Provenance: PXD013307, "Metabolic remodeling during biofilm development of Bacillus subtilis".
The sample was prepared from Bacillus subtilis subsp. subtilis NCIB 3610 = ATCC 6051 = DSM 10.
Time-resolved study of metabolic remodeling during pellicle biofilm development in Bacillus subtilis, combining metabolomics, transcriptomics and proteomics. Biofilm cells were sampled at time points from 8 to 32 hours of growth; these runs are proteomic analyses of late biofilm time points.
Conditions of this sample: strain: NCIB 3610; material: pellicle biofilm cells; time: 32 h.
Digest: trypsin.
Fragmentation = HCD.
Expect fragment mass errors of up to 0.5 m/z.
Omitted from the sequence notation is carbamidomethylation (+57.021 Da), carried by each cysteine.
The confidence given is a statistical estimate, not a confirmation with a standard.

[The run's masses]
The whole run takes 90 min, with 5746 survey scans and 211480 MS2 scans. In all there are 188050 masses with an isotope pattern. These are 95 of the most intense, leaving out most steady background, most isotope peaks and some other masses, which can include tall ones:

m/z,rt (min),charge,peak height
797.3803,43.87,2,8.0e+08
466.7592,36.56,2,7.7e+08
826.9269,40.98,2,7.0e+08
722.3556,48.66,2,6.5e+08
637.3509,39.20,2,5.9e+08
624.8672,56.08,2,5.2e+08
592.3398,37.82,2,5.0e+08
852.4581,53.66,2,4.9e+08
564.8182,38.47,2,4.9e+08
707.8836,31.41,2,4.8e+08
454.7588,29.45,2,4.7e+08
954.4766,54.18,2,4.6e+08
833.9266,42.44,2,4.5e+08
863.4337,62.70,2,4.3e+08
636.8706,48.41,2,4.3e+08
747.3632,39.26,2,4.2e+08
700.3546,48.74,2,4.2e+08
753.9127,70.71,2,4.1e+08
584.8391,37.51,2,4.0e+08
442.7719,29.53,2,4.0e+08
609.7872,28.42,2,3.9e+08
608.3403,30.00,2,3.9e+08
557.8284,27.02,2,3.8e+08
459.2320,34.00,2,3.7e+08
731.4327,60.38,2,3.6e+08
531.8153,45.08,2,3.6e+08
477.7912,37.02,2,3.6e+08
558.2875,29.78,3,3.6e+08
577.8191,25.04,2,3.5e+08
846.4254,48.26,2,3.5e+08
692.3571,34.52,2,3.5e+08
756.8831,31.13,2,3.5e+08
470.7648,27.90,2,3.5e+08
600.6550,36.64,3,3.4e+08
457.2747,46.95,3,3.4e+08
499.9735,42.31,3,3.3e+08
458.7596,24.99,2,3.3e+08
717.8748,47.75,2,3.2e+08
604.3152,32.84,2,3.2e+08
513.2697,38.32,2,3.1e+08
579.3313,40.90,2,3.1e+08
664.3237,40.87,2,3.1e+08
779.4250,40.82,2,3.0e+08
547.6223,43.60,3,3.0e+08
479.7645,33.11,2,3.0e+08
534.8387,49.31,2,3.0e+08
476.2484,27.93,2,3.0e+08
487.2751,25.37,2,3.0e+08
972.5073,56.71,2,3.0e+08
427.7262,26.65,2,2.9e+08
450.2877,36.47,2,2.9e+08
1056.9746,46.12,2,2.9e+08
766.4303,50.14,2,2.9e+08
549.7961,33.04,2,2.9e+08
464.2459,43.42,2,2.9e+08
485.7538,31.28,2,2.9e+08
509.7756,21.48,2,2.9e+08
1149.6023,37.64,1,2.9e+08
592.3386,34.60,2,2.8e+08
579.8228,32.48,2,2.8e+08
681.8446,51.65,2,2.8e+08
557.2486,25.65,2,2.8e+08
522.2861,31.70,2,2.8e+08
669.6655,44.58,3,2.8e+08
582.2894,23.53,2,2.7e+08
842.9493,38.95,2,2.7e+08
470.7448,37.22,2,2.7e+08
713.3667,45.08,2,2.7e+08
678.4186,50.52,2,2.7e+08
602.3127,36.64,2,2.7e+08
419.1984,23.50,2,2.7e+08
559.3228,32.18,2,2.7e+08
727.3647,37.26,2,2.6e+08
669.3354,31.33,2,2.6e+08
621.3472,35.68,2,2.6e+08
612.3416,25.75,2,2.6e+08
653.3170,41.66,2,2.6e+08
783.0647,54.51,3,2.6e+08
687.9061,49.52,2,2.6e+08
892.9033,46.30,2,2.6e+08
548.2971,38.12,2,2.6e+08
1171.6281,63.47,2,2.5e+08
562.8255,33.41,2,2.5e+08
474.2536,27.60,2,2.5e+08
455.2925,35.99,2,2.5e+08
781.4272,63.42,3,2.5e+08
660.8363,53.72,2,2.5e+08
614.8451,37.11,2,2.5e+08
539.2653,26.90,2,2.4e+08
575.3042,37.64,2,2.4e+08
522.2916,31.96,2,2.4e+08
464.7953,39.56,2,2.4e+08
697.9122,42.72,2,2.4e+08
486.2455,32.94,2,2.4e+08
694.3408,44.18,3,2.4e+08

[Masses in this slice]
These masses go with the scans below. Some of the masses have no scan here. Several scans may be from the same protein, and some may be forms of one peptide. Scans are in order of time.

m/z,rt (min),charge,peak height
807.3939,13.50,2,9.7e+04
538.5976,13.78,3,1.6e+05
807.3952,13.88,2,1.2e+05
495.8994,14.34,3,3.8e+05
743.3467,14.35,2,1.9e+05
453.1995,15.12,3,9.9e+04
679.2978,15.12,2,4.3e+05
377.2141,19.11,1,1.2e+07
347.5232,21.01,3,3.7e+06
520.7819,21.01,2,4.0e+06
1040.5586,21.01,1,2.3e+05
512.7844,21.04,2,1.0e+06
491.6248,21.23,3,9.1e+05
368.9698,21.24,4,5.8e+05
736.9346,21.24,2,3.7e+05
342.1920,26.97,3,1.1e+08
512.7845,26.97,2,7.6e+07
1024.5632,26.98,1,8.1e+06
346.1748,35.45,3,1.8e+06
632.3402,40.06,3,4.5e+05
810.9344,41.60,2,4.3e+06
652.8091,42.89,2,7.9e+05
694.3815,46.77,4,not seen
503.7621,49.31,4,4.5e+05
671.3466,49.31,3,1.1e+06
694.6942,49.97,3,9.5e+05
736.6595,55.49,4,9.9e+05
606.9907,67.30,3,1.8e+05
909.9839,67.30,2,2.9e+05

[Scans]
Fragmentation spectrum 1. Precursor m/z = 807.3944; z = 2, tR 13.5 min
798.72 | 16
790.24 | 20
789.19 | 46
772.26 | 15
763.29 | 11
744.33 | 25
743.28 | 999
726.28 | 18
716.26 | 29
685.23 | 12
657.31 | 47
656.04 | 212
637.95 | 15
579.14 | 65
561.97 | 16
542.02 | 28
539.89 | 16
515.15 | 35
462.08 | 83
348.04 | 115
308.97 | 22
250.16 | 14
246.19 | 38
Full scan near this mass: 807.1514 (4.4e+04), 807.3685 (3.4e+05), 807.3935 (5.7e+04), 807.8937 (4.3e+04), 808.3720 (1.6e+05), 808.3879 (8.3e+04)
Fragment assignments:
y13²⁺: 743.28
Best match: KKGTADEEHEVQDK
Match confidence: low, 60%
From: Uncharacterized PIN and TRAM-domain containing protein YacL (yacL, Q06754), if the peptide is right

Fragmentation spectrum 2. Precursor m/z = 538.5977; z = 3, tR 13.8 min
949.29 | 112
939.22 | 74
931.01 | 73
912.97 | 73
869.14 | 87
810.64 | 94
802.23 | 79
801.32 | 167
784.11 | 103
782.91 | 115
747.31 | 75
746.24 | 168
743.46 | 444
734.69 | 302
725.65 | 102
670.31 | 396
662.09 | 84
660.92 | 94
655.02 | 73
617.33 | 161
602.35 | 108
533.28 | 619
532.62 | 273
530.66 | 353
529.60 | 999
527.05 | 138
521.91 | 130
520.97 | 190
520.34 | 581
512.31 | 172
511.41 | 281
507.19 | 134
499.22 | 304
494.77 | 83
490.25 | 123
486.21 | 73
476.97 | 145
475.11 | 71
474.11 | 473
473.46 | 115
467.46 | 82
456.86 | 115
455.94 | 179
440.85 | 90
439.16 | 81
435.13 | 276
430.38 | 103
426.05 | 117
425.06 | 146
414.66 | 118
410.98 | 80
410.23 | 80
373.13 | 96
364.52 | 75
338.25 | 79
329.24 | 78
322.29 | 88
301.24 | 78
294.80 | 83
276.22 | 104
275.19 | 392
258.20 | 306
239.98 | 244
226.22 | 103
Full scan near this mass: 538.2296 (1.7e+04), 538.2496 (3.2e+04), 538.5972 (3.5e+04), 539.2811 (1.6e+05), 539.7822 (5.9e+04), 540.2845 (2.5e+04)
Fragment assignments:
y13²⁺: 743.46
b12²⁺: 670.31
y2: 275.19
b9²⁺: 499.22
b13²⁺: 734.69
b8²⁺: 435.13
p-H2O³⁺: 532.62
y6: 746.24
y5: 617.33
y8²⁺: 507.19
b6: 602.35
y8³⁺: 338.25
y6 M+1: 747.31
Best match: KGTADEEHEVQDKK
Match confidence: high, 99%
From: Uncharacterized PIN and TRAM-domain containing protein YacL (yacL, Q06754)

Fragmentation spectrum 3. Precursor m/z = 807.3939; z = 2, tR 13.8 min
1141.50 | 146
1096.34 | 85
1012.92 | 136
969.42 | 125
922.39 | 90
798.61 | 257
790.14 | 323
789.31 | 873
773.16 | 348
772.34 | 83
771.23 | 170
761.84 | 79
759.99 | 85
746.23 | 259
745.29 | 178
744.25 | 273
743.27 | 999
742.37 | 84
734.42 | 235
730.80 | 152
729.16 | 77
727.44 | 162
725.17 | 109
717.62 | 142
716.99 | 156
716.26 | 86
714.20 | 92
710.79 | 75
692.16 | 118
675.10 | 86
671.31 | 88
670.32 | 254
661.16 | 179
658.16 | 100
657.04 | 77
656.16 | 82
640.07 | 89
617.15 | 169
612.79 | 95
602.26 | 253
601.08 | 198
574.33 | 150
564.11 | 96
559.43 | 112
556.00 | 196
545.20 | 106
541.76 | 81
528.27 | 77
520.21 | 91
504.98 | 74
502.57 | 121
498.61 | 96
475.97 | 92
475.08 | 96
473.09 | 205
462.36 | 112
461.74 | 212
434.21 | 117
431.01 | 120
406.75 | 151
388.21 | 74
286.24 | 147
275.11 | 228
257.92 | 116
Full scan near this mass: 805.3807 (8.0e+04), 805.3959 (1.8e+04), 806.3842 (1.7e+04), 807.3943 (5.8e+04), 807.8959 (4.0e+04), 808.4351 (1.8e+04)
The same neutral mass as scan 2, in a different charge state and at about the same time. The peaks in common include scan 2's b6, y2, y5, y6 and y13²⁺.
Fragment assignments:
y13²⁺: 743.27
y6: 746.23
b6: 602.26
y2: 275.11
b5: 473.09
y5: 617.15
y9: 1141.50
b7-NH3: 714.20
b10: 1096.34
y6-NH3: 729.16
Best match: KGTADEEHEVQDKK
Match confidence: high, 99%
From: Uncharacterized PIN and TRAM-domain containing protein YacL (yacL, Q06754)

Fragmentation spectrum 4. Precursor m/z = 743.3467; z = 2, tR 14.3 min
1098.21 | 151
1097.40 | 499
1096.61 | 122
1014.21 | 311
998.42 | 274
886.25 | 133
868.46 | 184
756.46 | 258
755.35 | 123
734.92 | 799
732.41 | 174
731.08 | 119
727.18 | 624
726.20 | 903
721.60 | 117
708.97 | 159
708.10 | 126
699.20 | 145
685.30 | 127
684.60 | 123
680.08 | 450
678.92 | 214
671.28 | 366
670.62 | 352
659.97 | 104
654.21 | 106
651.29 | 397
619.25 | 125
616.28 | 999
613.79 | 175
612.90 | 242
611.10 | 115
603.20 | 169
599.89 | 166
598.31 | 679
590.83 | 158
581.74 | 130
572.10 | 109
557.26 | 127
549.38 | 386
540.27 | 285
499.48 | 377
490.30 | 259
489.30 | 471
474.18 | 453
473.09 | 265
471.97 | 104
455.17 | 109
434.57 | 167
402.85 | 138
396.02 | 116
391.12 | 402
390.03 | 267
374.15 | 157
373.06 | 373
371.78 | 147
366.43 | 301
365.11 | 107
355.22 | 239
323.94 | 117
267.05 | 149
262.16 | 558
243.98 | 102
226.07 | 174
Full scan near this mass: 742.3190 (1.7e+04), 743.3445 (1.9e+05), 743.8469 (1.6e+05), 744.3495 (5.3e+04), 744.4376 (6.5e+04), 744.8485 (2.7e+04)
Compared with scan 3, this peptide measures about 128.09 Da lighter. Recurring here: scan 3's b5 and b10. Moved by the same mass: scan 3's y5 to 489.30 (y4 here).
Fragment assignments:
y2: 262.16
y4: 489.30
y3: 390.03
b5: 473.09
b8: 868.46
y6: 755.35
b10: 1096.61
b7: 731.08
b5-H2O: 455.17
Best match: KGTADEEHEVQDK
Match confidence: fairly high, 95%
From: Uncharacterized PIN and TRAM-domain containing protein YacL (yacL, Q06754)

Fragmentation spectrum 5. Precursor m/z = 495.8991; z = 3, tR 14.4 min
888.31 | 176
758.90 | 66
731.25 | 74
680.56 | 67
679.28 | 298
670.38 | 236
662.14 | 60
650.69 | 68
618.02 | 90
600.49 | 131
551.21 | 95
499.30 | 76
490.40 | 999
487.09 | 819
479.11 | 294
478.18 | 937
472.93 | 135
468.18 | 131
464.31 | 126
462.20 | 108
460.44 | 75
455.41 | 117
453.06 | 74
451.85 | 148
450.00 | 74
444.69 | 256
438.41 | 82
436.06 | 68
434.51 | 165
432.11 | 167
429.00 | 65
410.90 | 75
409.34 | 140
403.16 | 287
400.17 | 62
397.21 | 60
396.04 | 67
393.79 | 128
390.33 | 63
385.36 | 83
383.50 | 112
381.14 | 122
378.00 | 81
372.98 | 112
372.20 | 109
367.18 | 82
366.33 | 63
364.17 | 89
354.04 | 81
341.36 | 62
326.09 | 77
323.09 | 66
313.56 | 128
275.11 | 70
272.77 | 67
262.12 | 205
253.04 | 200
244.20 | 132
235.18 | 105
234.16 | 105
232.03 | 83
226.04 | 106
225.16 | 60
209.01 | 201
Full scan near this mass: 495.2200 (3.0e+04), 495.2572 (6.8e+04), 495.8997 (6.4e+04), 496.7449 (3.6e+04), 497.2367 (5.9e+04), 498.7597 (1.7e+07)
The same neutral mass as scan 4, at another charge and at about the same time. The peaks in common include that scan's b7, y2 and y3.
Fragment assignments:
y12²⁺: 679.28
b12²⁺ or y12-H2O²⁺: 670.38
y2: 262.12
y2-H2O: 244.20
y10²⁺: 600.49
y3-H2O: 372.20
b9²⁺: 499.30
b7: 731.25
y11²⁺: 650.69
y3: 390.33
Best match: KGTADEEHEVQDK
Match confidence: high, 99%
From: Uncharacterized PIN and TRAM-domain containing protein YacL (yacL, Q06754)

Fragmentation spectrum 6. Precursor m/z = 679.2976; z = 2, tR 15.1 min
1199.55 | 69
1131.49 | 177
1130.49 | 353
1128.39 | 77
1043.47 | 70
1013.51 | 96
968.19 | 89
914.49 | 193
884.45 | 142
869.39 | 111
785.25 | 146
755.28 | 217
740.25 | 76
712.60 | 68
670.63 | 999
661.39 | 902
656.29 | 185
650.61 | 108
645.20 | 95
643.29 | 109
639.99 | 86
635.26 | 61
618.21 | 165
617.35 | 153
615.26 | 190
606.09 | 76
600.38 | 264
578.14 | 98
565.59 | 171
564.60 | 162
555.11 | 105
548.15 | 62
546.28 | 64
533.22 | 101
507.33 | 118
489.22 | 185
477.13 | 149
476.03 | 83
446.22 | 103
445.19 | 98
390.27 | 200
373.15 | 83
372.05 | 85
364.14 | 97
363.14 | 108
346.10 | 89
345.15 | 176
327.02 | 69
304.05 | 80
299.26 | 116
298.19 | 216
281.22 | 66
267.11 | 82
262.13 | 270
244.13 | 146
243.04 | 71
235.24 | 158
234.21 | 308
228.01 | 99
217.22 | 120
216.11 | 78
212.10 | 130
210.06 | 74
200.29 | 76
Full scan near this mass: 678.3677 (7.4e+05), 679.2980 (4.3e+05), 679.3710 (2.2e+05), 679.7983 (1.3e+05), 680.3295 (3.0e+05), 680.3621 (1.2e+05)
Relative to scan 4, this peptide measures about 128.10 Da lighter. Shared peaks include scan 4's y2, y3, y4 and y6. Shifted by that mass: scan 4's b5 to 345.15 (b4 here), b8 to 740.25 (b7 here).
Fragment assignments:
p-H2O²⁺: 670.63
y2: 262.13
y10²⁺ or y5-H2O: 600.38
y6: 755.28
y3: 390.27
y4: 489.22
b4: 345.15
y5: 618.21
y2-H2O: 244.13
y7: 884.45
b3-H2O: 212.10
y8²⁺: 507.33
b8: 869.39
a5: 446.22
y8: 1013.51
y9: 1128.39
b7: 740.25
y10: 1199.55
b4-H2O: 327.02
Best match: GTADEEHEVQDK
Match confidence: high, 99%
From: Uncharacterized PIN and TRAM-domain containing protein YacL (yacL, Q06754)

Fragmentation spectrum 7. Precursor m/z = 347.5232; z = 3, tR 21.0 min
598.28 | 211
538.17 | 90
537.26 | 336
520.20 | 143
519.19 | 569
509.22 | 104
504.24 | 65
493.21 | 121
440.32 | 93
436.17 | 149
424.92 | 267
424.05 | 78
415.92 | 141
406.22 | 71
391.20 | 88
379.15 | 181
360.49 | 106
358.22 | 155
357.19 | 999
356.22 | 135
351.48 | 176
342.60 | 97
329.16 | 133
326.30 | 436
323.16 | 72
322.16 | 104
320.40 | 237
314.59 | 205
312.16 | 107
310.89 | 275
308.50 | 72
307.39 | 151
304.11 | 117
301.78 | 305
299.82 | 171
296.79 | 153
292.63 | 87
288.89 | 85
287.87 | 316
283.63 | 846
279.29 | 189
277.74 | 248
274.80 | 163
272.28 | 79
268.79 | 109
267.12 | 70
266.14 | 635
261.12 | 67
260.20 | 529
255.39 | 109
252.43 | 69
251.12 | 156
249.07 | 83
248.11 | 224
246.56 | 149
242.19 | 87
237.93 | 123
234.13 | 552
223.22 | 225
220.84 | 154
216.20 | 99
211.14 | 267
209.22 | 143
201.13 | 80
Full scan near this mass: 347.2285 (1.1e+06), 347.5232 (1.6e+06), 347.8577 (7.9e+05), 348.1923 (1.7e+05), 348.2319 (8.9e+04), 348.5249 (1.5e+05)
Fragment assignments:
y3: 357.19
b3: 266.14
y2: 260.20
b6: 537.26
b3-H2O: 248.11
b4: 379.15
y3 M+1: 358.22
b5: 436.17
b7²⁺: 342.60
b6 M+1: 538.17
b8²⁺: 391.20
y2-H2O: 242.19
y4: 504.24
Best match: GAHIGTM[Oxidation]PLK
Match confidence: high, 98%
From: Transaldolase (tal, P19669)

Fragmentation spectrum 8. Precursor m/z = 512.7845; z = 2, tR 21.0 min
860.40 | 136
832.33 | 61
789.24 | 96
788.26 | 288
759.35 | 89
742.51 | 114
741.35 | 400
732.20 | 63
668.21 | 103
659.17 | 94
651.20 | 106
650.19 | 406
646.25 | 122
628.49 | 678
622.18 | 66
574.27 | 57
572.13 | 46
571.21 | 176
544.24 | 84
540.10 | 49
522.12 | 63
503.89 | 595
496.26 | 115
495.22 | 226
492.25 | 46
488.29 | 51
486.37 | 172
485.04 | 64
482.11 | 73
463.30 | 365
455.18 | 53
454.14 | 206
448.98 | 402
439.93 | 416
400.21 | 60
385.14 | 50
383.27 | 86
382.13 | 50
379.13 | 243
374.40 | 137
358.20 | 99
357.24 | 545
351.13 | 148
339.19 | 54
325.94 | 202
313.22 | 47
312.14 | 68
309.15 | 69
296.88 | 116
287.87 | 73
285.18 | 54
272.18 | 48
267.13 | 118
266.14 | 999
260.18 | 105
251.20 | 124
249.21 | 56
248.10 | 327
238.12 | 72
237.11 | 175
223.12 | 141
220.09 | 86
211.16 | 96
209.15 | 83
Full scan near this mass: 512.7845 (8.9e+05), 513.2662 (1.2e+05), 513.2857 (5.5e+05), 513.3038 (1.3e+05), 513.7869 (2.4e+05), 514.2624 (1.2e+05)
Compared with scan 7, the neutral mass is about 15.99 Da lighter. Shared peaks include scan 7's b3, b4, y2 and y3. Shifted by that mass: scan 7's y4 to 488.29.
Fragment assignments:
b3: 266.14
p-H2O²⁺: 503.89
y3: 357.24
b9²⁺ or y8-H2O²⁺: 439.93
b7-H2O: 650.19
y8²⁺: 448.98
b3-H2O: 248.10
b4: 379.13
y5-H2O: 571.21
a4: 351.13
b9-H2O: 860.40
y6: 646.25
b7-H2O M+1: 651.20
y2: 260.18
b7: 668.21
y3 M+1: 358.20
y7: 759.35
y3-H2O: 339.19
y4: 488.29
y5-H2O M+1: 572.13
Best match: GAHIGTMPLK
Match confidence: high, 99%
From: Transaldolase (tal, P19669)

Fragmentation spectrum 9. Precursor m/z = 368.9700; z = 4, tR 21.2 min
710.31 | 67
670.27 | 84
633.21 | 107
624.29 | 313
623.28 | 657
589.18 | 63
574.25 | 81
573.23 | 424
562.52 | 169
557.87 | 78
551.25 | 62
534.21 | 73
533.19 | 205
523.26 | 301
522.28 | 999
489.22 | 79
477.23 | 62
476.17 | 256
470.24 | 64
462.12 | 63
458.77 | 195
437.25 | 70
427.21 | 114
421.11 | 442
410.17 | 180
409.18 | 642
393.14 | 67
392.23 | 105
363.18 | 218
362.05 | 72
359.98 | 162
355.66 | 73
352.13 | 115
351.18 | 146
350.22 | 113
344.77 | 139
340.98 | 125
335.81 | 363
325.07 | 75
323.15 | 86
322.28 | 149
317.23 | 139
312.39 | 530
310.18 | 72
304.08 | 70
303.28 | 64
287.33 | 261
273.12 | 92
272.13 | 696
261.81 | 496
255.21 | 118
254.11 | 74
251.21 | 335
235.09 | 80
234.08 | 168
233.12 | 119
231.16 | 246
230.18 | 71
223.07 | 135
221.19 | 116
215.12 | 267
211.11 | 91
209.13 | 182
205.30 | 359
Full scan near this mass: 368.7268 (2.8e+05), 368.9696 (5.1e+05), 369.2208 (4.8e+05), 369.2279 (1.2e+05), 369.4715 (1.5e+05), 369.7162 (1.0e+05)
Fragment assignments:
y2: 261.81
b4 or y11³⁺: 421.11
y5: 573.23
y5²⁺: 287.33
y4: 476.17
y3: 363.18
y12³⁺: 458.77
y10²⁺: 562.52
b3: 350.22
b4²⁺: 211.11
y5 M+1: 574.25
y6²⁺: 355.66
y6: 710.31
y8²⁺: 470.24
y4 M+1: 477.23
Best match: VIHALTKHPLTDK
Match confidence: high, 99%
From: Transaldolase (tal, P19669)

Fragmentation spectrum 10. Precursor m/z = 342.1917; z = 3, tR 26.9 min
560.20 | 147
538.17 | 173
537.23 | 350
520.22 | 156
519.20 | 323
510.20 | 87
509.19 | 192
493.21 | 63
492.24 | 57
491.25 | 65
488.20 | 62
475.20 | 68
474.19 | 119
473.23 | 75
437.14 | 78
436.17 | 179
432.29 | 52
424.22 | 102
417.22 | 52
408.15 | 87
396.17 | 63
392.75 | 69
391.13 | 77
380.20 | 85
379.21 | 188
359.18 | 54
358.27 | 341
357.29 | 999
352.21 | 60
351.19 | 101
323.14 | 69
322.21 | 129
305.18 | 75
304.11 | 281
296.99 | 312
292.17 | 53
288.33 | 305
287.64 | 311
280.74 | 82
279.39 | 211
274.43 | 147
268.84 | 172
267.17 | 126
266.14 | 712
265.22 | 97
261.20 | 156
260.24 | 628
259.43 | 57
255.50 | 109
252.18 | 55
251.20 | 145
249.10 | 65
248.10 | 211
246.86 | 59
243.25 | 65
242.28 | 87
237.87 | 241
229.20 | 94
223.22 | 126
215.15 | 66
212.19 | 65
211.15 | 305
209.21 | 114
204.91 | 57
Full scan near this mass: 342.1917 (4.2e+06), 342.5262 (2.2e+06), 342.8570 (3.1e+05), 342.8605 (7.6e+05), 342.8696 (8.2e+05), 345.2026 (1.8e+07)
Same neutral mass as scan 8, in a different charge state, but 6 min later. Recurring here: scan 8's b3, b4, y2, y3 and y4.
Fragment assignments:
y3: 357.29
b3: 266.14
y2: 260.24
b6: 537.23
y3 M+1: 358.27
b3-H2O: 248.10
b4: 379.21
b5: 436.17
a4: 351.19
y4: 488.20
Best match: GAHIGTMPLK
Match confidence: high, 99%
From: Transaldolase (tal, P19669)

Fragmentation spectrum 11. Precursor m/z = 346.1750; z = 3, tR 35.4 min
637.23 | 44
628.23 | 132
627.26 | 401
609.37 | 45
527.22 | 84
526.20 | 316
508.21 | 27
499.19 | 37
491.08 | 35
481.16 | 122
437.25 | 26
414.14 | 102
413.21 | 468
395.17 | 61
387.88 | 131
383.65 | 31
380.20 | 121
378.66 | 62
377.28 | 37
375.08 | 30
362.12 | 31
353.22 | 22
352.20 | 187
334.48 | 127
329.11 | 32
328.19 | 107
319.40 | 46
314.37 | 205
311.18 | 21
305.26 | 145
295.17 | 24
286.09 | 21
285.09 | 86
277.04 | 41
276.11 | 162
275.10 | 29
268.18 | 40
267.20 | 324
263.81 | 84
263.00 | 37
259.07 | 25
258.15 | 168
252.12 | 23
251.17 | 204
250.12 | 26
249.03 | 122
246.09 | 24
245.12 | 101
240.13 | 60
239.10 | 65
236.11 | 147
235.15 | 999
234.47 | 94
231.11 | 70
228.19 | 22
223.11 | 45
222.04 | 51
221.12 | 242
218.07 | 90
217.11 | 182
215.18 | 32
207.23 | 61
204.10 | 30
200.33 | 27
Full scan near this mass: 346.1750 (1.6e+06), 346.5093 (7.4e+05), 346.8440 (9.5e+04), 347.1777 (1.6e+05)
Fragment assignments: nothing assigned
Best match: unknown

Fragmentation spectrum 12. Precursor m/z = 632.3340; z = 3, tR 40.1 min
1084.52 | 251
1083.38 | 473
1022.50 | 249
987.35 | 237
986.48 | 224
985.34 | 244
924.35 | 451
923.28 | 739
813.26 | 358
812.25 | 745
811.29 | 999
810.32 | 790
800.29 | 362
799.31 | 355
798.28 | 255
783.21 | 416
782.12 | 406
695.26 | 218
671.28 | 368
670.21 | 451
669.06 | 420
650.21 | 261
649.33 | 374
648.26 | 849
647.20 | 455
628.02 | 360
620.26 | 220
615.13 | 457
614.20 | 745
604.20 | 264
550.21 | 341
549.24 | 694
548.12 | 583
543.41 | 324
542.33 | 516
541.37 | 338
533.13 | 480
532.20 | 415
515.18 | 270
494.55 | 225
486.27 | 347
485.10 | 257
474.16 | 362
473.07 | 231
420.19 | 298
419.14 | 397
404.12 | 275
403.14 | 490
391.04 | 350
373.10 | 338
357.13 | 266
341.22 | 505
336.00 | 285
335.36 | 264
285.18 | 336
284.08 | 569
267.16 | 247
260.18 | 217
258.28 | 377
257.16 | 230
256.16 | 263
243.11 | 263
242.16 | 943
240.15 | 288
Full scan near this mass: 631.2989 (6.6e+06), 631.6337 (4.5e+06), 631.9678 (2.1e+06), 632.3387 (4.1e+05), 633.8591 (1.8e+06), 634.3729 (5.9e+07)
Fragment assignments: nothing assigned
Best match: unidentified

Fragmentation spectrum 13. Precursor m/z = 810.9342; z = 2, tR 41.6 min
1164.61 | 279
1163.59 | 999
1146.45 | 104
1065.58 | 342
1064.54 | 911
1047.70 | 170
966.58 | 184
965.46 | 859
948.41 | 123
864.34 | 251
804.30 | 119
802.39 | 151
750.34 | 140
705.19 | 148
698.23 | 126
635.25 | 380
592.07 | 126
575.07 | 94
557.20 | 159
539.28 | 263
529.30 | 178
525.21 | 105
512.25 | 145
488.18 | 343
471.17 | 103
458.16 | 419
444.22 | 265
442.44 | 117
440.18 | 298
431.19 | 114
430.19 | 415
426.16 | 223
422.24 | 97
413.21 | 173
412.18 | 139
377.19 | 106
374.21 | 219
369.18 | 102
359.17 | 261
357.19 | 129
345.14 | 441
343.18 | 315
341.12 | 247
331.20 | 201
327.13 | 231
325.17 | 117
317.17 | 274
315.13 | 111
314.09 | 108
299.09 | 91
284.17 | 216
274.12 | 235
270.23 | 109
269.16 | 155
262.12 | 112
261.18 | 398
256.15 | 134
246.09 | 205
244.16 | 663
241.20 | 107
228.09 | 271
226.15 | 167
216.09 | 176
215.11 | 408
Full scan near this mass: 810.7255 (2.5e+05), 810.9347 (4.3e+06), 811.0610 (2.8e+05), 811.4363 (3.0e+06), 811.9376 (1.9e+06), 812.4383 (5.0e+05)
Fragment assignments:
y10: 1163.59
y9: 1064.54
y8: 965.46
b5: 458.16
b2: 215.11
y2: 261.18
y5: 635.25
y4: 488.18
y9 M+1: 1065.58
b5-H2O: 440.18
y10 M+1: 1164.61
b6-H2O: 539.28
b4: 359.17
y7: 864.34
b4-H2O: 341.12
a3: 274.12
y3: 374.21
b3-H2O: 284.17
a4: 331.20
y8 M+1: 966.58
a6: 529.30
b6: 557.20
y6: 750.34
y3-NH3: 357.19
y8-NH3: 948.41
Best match: LTSGVVVTNDFNLNK
Match confidence: high, 99%
From: Uncharacterized PIN and TRAM-domain containing protein YacL (yacL, Q06754)

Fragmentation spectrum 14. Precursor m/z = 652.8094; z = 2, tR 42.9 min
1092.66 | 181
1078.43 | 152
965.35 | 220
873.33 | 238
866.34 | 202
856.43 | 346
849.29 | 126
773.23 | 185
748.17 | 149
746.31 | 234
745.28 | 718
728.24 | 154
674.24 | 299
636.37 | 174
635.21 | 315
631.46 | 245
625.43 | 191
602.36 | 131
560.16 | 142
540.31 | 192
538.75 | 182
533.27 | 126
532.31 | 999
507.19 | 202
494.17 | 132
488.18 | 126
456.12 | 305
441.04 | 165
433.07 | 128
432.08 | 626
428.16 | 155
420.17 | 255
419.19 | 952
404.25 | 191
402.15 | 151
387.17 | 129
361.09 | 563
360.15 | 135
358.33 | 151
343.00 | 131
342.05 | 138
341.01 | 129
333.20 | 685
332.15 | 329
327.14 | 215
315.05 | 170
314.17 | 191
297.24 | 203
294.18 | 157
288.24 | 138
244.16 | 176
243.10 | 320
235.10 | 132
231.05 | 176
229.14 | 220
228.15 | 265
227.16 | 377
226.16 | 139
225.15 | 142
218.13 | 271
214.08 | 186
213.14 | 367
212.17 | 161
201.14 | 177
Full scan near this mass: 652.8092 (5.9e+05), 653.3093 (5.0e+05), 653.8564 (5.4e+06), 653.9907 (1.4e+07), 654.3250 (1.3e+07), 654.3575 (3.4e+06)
Fragment assignments:
y6: 745.28
y2: 333.20
b3: 432.08
y7 or b7: 873.33
y6 M+1: 746.31
b6-NH3: 728.24
b4 or y4: 560.16
y8²⁺: 494.17
b3 M+1: 433.07
Best match: MWNQGQQVWK
Match confidence: fairly high, 90%
From: Probable glucose-1-phosphate cytidylyltransferase (yfnH, O06486)

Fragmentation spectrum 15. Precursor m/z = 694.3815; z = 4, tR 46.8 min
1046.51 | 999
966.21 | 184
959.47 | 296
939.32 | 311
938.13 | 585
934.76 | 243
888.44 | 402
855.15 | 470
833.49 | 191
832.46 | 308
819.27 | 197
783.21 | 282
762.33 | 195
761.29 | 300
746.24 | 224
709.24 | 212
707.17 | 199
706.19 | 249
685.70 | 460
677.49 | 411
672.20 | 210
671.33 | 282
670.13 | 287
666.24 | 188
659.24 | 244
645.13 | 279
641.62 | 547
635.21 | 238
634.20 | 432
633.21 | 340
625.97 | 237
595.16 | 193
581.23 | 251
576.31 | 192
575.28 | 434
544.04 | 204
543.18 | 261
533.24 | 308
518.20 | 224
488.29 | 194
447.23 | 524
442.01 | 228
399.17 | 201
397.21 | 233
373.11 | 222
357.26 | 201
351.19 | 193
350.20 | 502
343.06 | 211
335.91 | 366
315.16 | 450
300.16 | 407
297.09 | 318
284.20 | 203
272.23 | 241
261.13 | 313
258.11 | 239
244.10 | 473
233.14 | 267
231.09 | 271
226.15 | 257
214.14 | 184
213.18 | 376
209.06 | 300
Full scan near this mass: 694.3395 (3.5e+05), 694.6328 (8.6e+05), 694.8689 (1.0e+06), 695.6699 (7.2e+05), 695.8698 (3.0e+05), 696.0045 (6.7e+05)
Fragment assignments:
y16²⁺: 938.13
y3: 447.23
b3: 350.20
y22³⁺: 855.15
b2: 213.18
y5: 633.21
y2: 261.13
y16³⁺: 625.97
y6: 746.24
Best match: VIHALTKHPLTDKGIEQFLADWNK
Match confidence: fairly high, 85%
From: Transaldolase (tal, P19669)

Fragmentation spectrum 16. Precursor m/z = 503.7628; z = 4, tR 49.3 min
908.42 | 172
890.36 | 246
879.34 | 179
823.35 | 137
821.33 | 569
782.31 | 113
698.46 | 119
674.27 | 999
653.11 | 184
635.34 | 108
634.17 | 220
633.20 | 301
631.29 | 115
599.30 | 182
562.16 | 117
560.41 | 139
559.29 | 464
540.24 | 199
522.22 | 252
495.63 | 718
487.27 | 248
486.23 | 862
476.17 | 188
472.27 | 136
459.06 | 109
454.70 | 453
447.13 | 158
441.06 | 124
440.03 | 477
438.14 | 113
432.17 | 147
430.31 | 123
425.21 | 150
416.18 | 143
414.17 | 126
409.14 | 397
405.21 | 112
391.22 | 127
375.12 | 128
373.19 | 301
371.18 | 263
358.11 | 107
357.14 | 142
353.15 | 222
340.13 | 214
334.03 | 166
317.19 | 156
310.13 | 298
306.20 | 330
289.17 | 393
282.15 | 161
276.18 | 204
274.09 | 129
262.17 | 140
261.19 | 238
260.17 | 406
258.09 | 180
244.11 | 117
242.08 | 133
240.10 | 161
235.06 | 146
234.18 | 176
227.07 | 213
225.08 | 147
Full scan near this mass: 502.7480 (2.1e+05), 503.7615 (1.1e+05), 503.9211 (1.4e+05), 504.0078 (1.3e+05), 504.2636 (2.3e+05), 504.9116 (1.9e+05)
Fragment assignments:
b6-H2O: 674.27
y5: 633.20
y3: 447.13
b4²⁺: 225.08
y4: 562.16
y13²⁺: 782.31
Best match: HPLTDKGIEQFLADWNK
Match confidence: high, 99%
From: Transaldolase (tal, P19669)

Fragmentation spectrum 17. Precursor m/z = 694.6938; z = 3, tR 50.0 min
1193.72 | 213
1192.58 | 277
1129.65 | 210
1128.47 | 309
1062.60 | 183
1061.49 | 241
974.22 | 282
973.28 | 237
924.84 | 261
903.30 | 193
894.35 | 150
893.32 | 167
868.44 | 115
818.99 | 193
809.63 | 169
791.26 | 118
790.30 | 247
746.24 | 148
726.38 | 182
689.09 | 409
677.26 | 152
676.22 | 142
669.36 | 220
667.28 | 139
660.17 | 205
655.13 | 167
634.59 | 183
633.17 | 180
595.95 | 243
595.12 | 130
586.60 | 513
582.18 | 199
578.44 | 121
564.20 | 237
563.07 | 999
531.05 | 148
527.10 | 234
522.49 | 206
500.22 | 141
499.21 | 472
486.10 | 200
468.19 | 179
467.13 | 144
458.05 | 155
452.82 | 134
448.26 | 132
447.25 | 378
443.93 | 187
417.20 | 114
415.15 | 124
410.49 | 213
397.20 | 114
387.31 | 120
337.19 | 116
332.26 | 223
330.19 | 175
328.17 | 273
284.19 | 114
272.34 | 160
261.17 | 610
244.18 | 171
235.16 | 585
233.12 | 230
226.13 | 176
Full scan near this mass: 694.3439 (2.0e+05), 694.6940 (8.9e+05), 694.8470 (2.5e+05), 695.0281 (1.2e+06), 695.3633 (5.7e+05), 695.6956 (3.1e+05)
Fragment assignments:
y2: 261.17
b2: 235.16
b10-H2O²⁺: 586.60
p-H2O³⁺: 689.09
y3: 447.25
b9: 1061.49
y16²⁺: 973.28
b7²⁺: 410.49
b9-H2O²⁺: 522.49
b9 M+1: 1062.60
y5: 633.17
b3-H2O: 330.19
y2-NH3: 244.18
y7: 893.32
y3 M+1: 448.26
y14²⁺: 868.44
Best match: HPLTDK[Butyryl]GIEQFLADWNK
Match confidence: low, 45%
From: Transaldolase (tal, P19669), if the peptide is right

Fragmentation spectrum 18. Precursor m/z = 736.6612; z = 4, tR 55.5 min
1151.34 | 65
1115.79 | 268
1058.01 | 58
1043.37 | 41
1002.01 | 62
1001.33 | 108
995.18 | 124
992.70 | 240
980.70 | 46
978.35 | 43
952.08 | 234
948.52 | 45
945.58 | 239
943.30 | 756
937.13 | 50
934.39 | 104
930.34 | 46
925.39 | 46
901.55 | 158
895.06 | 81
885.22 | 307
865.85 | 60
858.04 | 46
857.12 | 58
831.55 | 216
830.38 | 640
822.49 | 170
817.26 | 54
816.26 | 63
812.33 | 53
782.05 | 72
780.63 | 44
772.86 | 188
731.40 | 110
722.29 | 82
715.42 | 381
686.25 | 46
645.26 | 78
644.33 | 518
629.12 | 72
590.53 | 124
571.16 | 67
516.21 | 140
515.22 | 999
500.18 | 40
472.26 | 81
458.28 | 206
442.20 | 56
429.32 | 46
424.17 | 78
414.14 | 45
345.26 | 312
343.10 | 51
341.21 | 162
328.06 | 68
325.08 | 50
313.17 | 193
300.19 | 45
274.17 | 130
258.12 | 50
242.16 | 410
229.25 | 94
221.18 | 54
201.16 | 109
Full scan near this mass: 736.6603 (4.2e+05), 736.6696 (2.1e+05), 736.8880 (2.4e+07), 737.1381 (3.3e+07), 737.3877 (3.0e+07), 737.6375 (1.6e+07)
Fragment assignments: nothing assigned
Best match: unassigned

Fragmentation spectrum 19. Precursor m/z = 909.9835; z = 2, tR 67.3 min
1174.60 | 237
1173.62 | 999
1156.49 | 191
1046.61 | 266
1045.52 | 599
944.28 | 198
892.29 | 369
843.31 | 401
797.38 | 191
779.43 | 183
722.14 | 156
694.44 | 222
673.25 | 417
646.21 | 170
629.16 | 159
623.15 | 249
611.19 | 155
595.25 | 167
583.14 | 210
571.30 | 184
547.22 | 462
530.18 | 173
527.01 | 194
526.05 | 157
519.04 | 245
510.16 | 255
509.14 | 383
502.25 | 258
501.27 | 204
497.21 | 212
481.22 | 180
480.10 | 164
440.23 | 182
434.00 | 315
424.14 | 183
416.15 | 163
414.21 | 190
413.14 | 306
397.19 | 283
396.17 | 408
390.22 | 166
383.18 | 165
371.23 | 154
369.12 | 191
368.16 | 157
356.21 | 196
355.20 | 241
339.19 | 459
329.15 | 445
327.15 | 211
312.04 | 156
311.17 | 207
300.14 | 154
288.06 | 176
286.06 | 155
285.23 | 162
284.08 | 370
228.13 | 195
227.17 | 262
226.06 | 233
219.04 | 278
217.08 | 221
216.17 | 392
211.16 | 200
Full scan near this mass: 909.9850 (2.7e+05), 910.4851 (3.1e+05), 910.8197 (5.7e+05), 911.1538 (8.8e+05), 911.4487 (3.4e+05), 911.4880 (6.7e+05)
Fragment assignments:
y10: 1173.62
y9: 1045.52
b5: 547.22
y5: 673.25
y7: 843.31
y4-NH3: 509.14
b4: 434.00
b2: 219.04
y9 M+1: 1046.61
y10 M+1: 1174.60
y10-NH3: 1156.49
b5-NH3: 530.18
b6: 646.21
b4-H2O: 416.15
Best match: AFTNIVQTTGIFGFFR
Match confidence: high, 99%
From: UPF0750 membrane protein YitT (yitT, P39803)

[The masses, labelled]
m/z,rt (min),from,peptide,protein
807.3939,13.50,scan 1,KKGTADEEHEVQDK (uncertain),"yacL, if the peptide is right"
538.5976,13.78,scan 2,KGTADEEHEVQDKK,yacL
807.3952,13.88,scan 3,KGTADEEHEVQDKK,yacL
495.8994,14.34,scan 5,KGTADEEHEVQDK,yacL
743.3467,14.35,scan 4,KGTADEEHEVQDK,yacL
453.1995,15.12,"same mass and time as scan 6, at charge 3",GTADEEHEVQDK,yacL
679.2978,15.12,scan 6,GTADEEHEVQDK,yacL
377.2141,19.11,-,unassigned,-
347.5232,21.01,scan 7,GAHIGTM[Oxidation]PLK,tal
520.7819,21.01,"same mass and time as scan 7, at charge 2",GAHIGTM[Oxidation]PLK,tal
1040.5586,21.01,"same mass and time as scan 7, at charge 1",GAHIGTM[Oxidation]PLK,tal
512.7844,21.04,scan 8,GAHIGTMPLK,tal
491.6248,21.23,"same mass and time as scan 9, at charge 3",VIHALTKHPLTDK,tal
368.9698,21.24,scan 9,VIHALTKHPLTDK,tal
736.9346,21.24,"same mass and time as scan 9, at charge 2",VIHALTKHPLTDK,tal
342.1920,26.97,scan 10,GAHIGTMPLK,tal
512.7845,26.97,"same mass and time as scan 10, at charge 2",GAHIGTMPLK,tal
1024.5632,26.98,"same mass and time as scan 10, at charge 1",GAHIGTMPLK,tal
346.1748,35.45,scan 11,unassigned,-
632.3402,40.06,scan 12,unassigned,-
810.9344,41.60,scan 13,LTSGVVVTNDFNLNK,yacL
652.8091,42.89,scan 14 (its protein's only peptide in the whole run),MWNQGQQVWK,yfnH (rests on one peptide)
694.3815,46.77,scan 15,VIHALTKHPLTDKGIEQFLADWNK,tal
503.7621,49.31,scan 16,HPLTDKGIEQFLADWNK,tal
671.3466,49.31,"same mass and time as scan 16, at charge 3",HPLTDKGIEQFLADWNK,tal
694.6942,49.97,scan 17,HPLTDK[Butyryl]GIEQFLADWNK (only a guess),"tal, if the peptide is right"
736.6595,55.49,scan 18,unassigned,-
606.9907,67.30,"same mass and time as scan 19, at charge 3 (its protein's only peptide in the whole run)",AFTNIVQTTGIFGFFR,yitT (rests on one peptide)
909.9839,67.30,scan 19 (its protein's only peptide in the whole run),AFTNIVQTTGIFGFFR,yitT (rests on one peptide)

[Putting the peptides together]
- Scans 2, 3, 4, 5, 6 and 13: 4 peptides of Uncharacterized PIN and TRAM-domain containing protein YacL (yacL, Q06754). These scans cover residues 153-166 and 259-273 of its 366 residues. Scan 1 may belong here too.
- Scans 7, 8, 9, 10, 15 and 16: 4 peptides of Transaldolase (tal, P19669). These scans cover residues 179-212 of its 212 residues. Scan 17 may belong here too.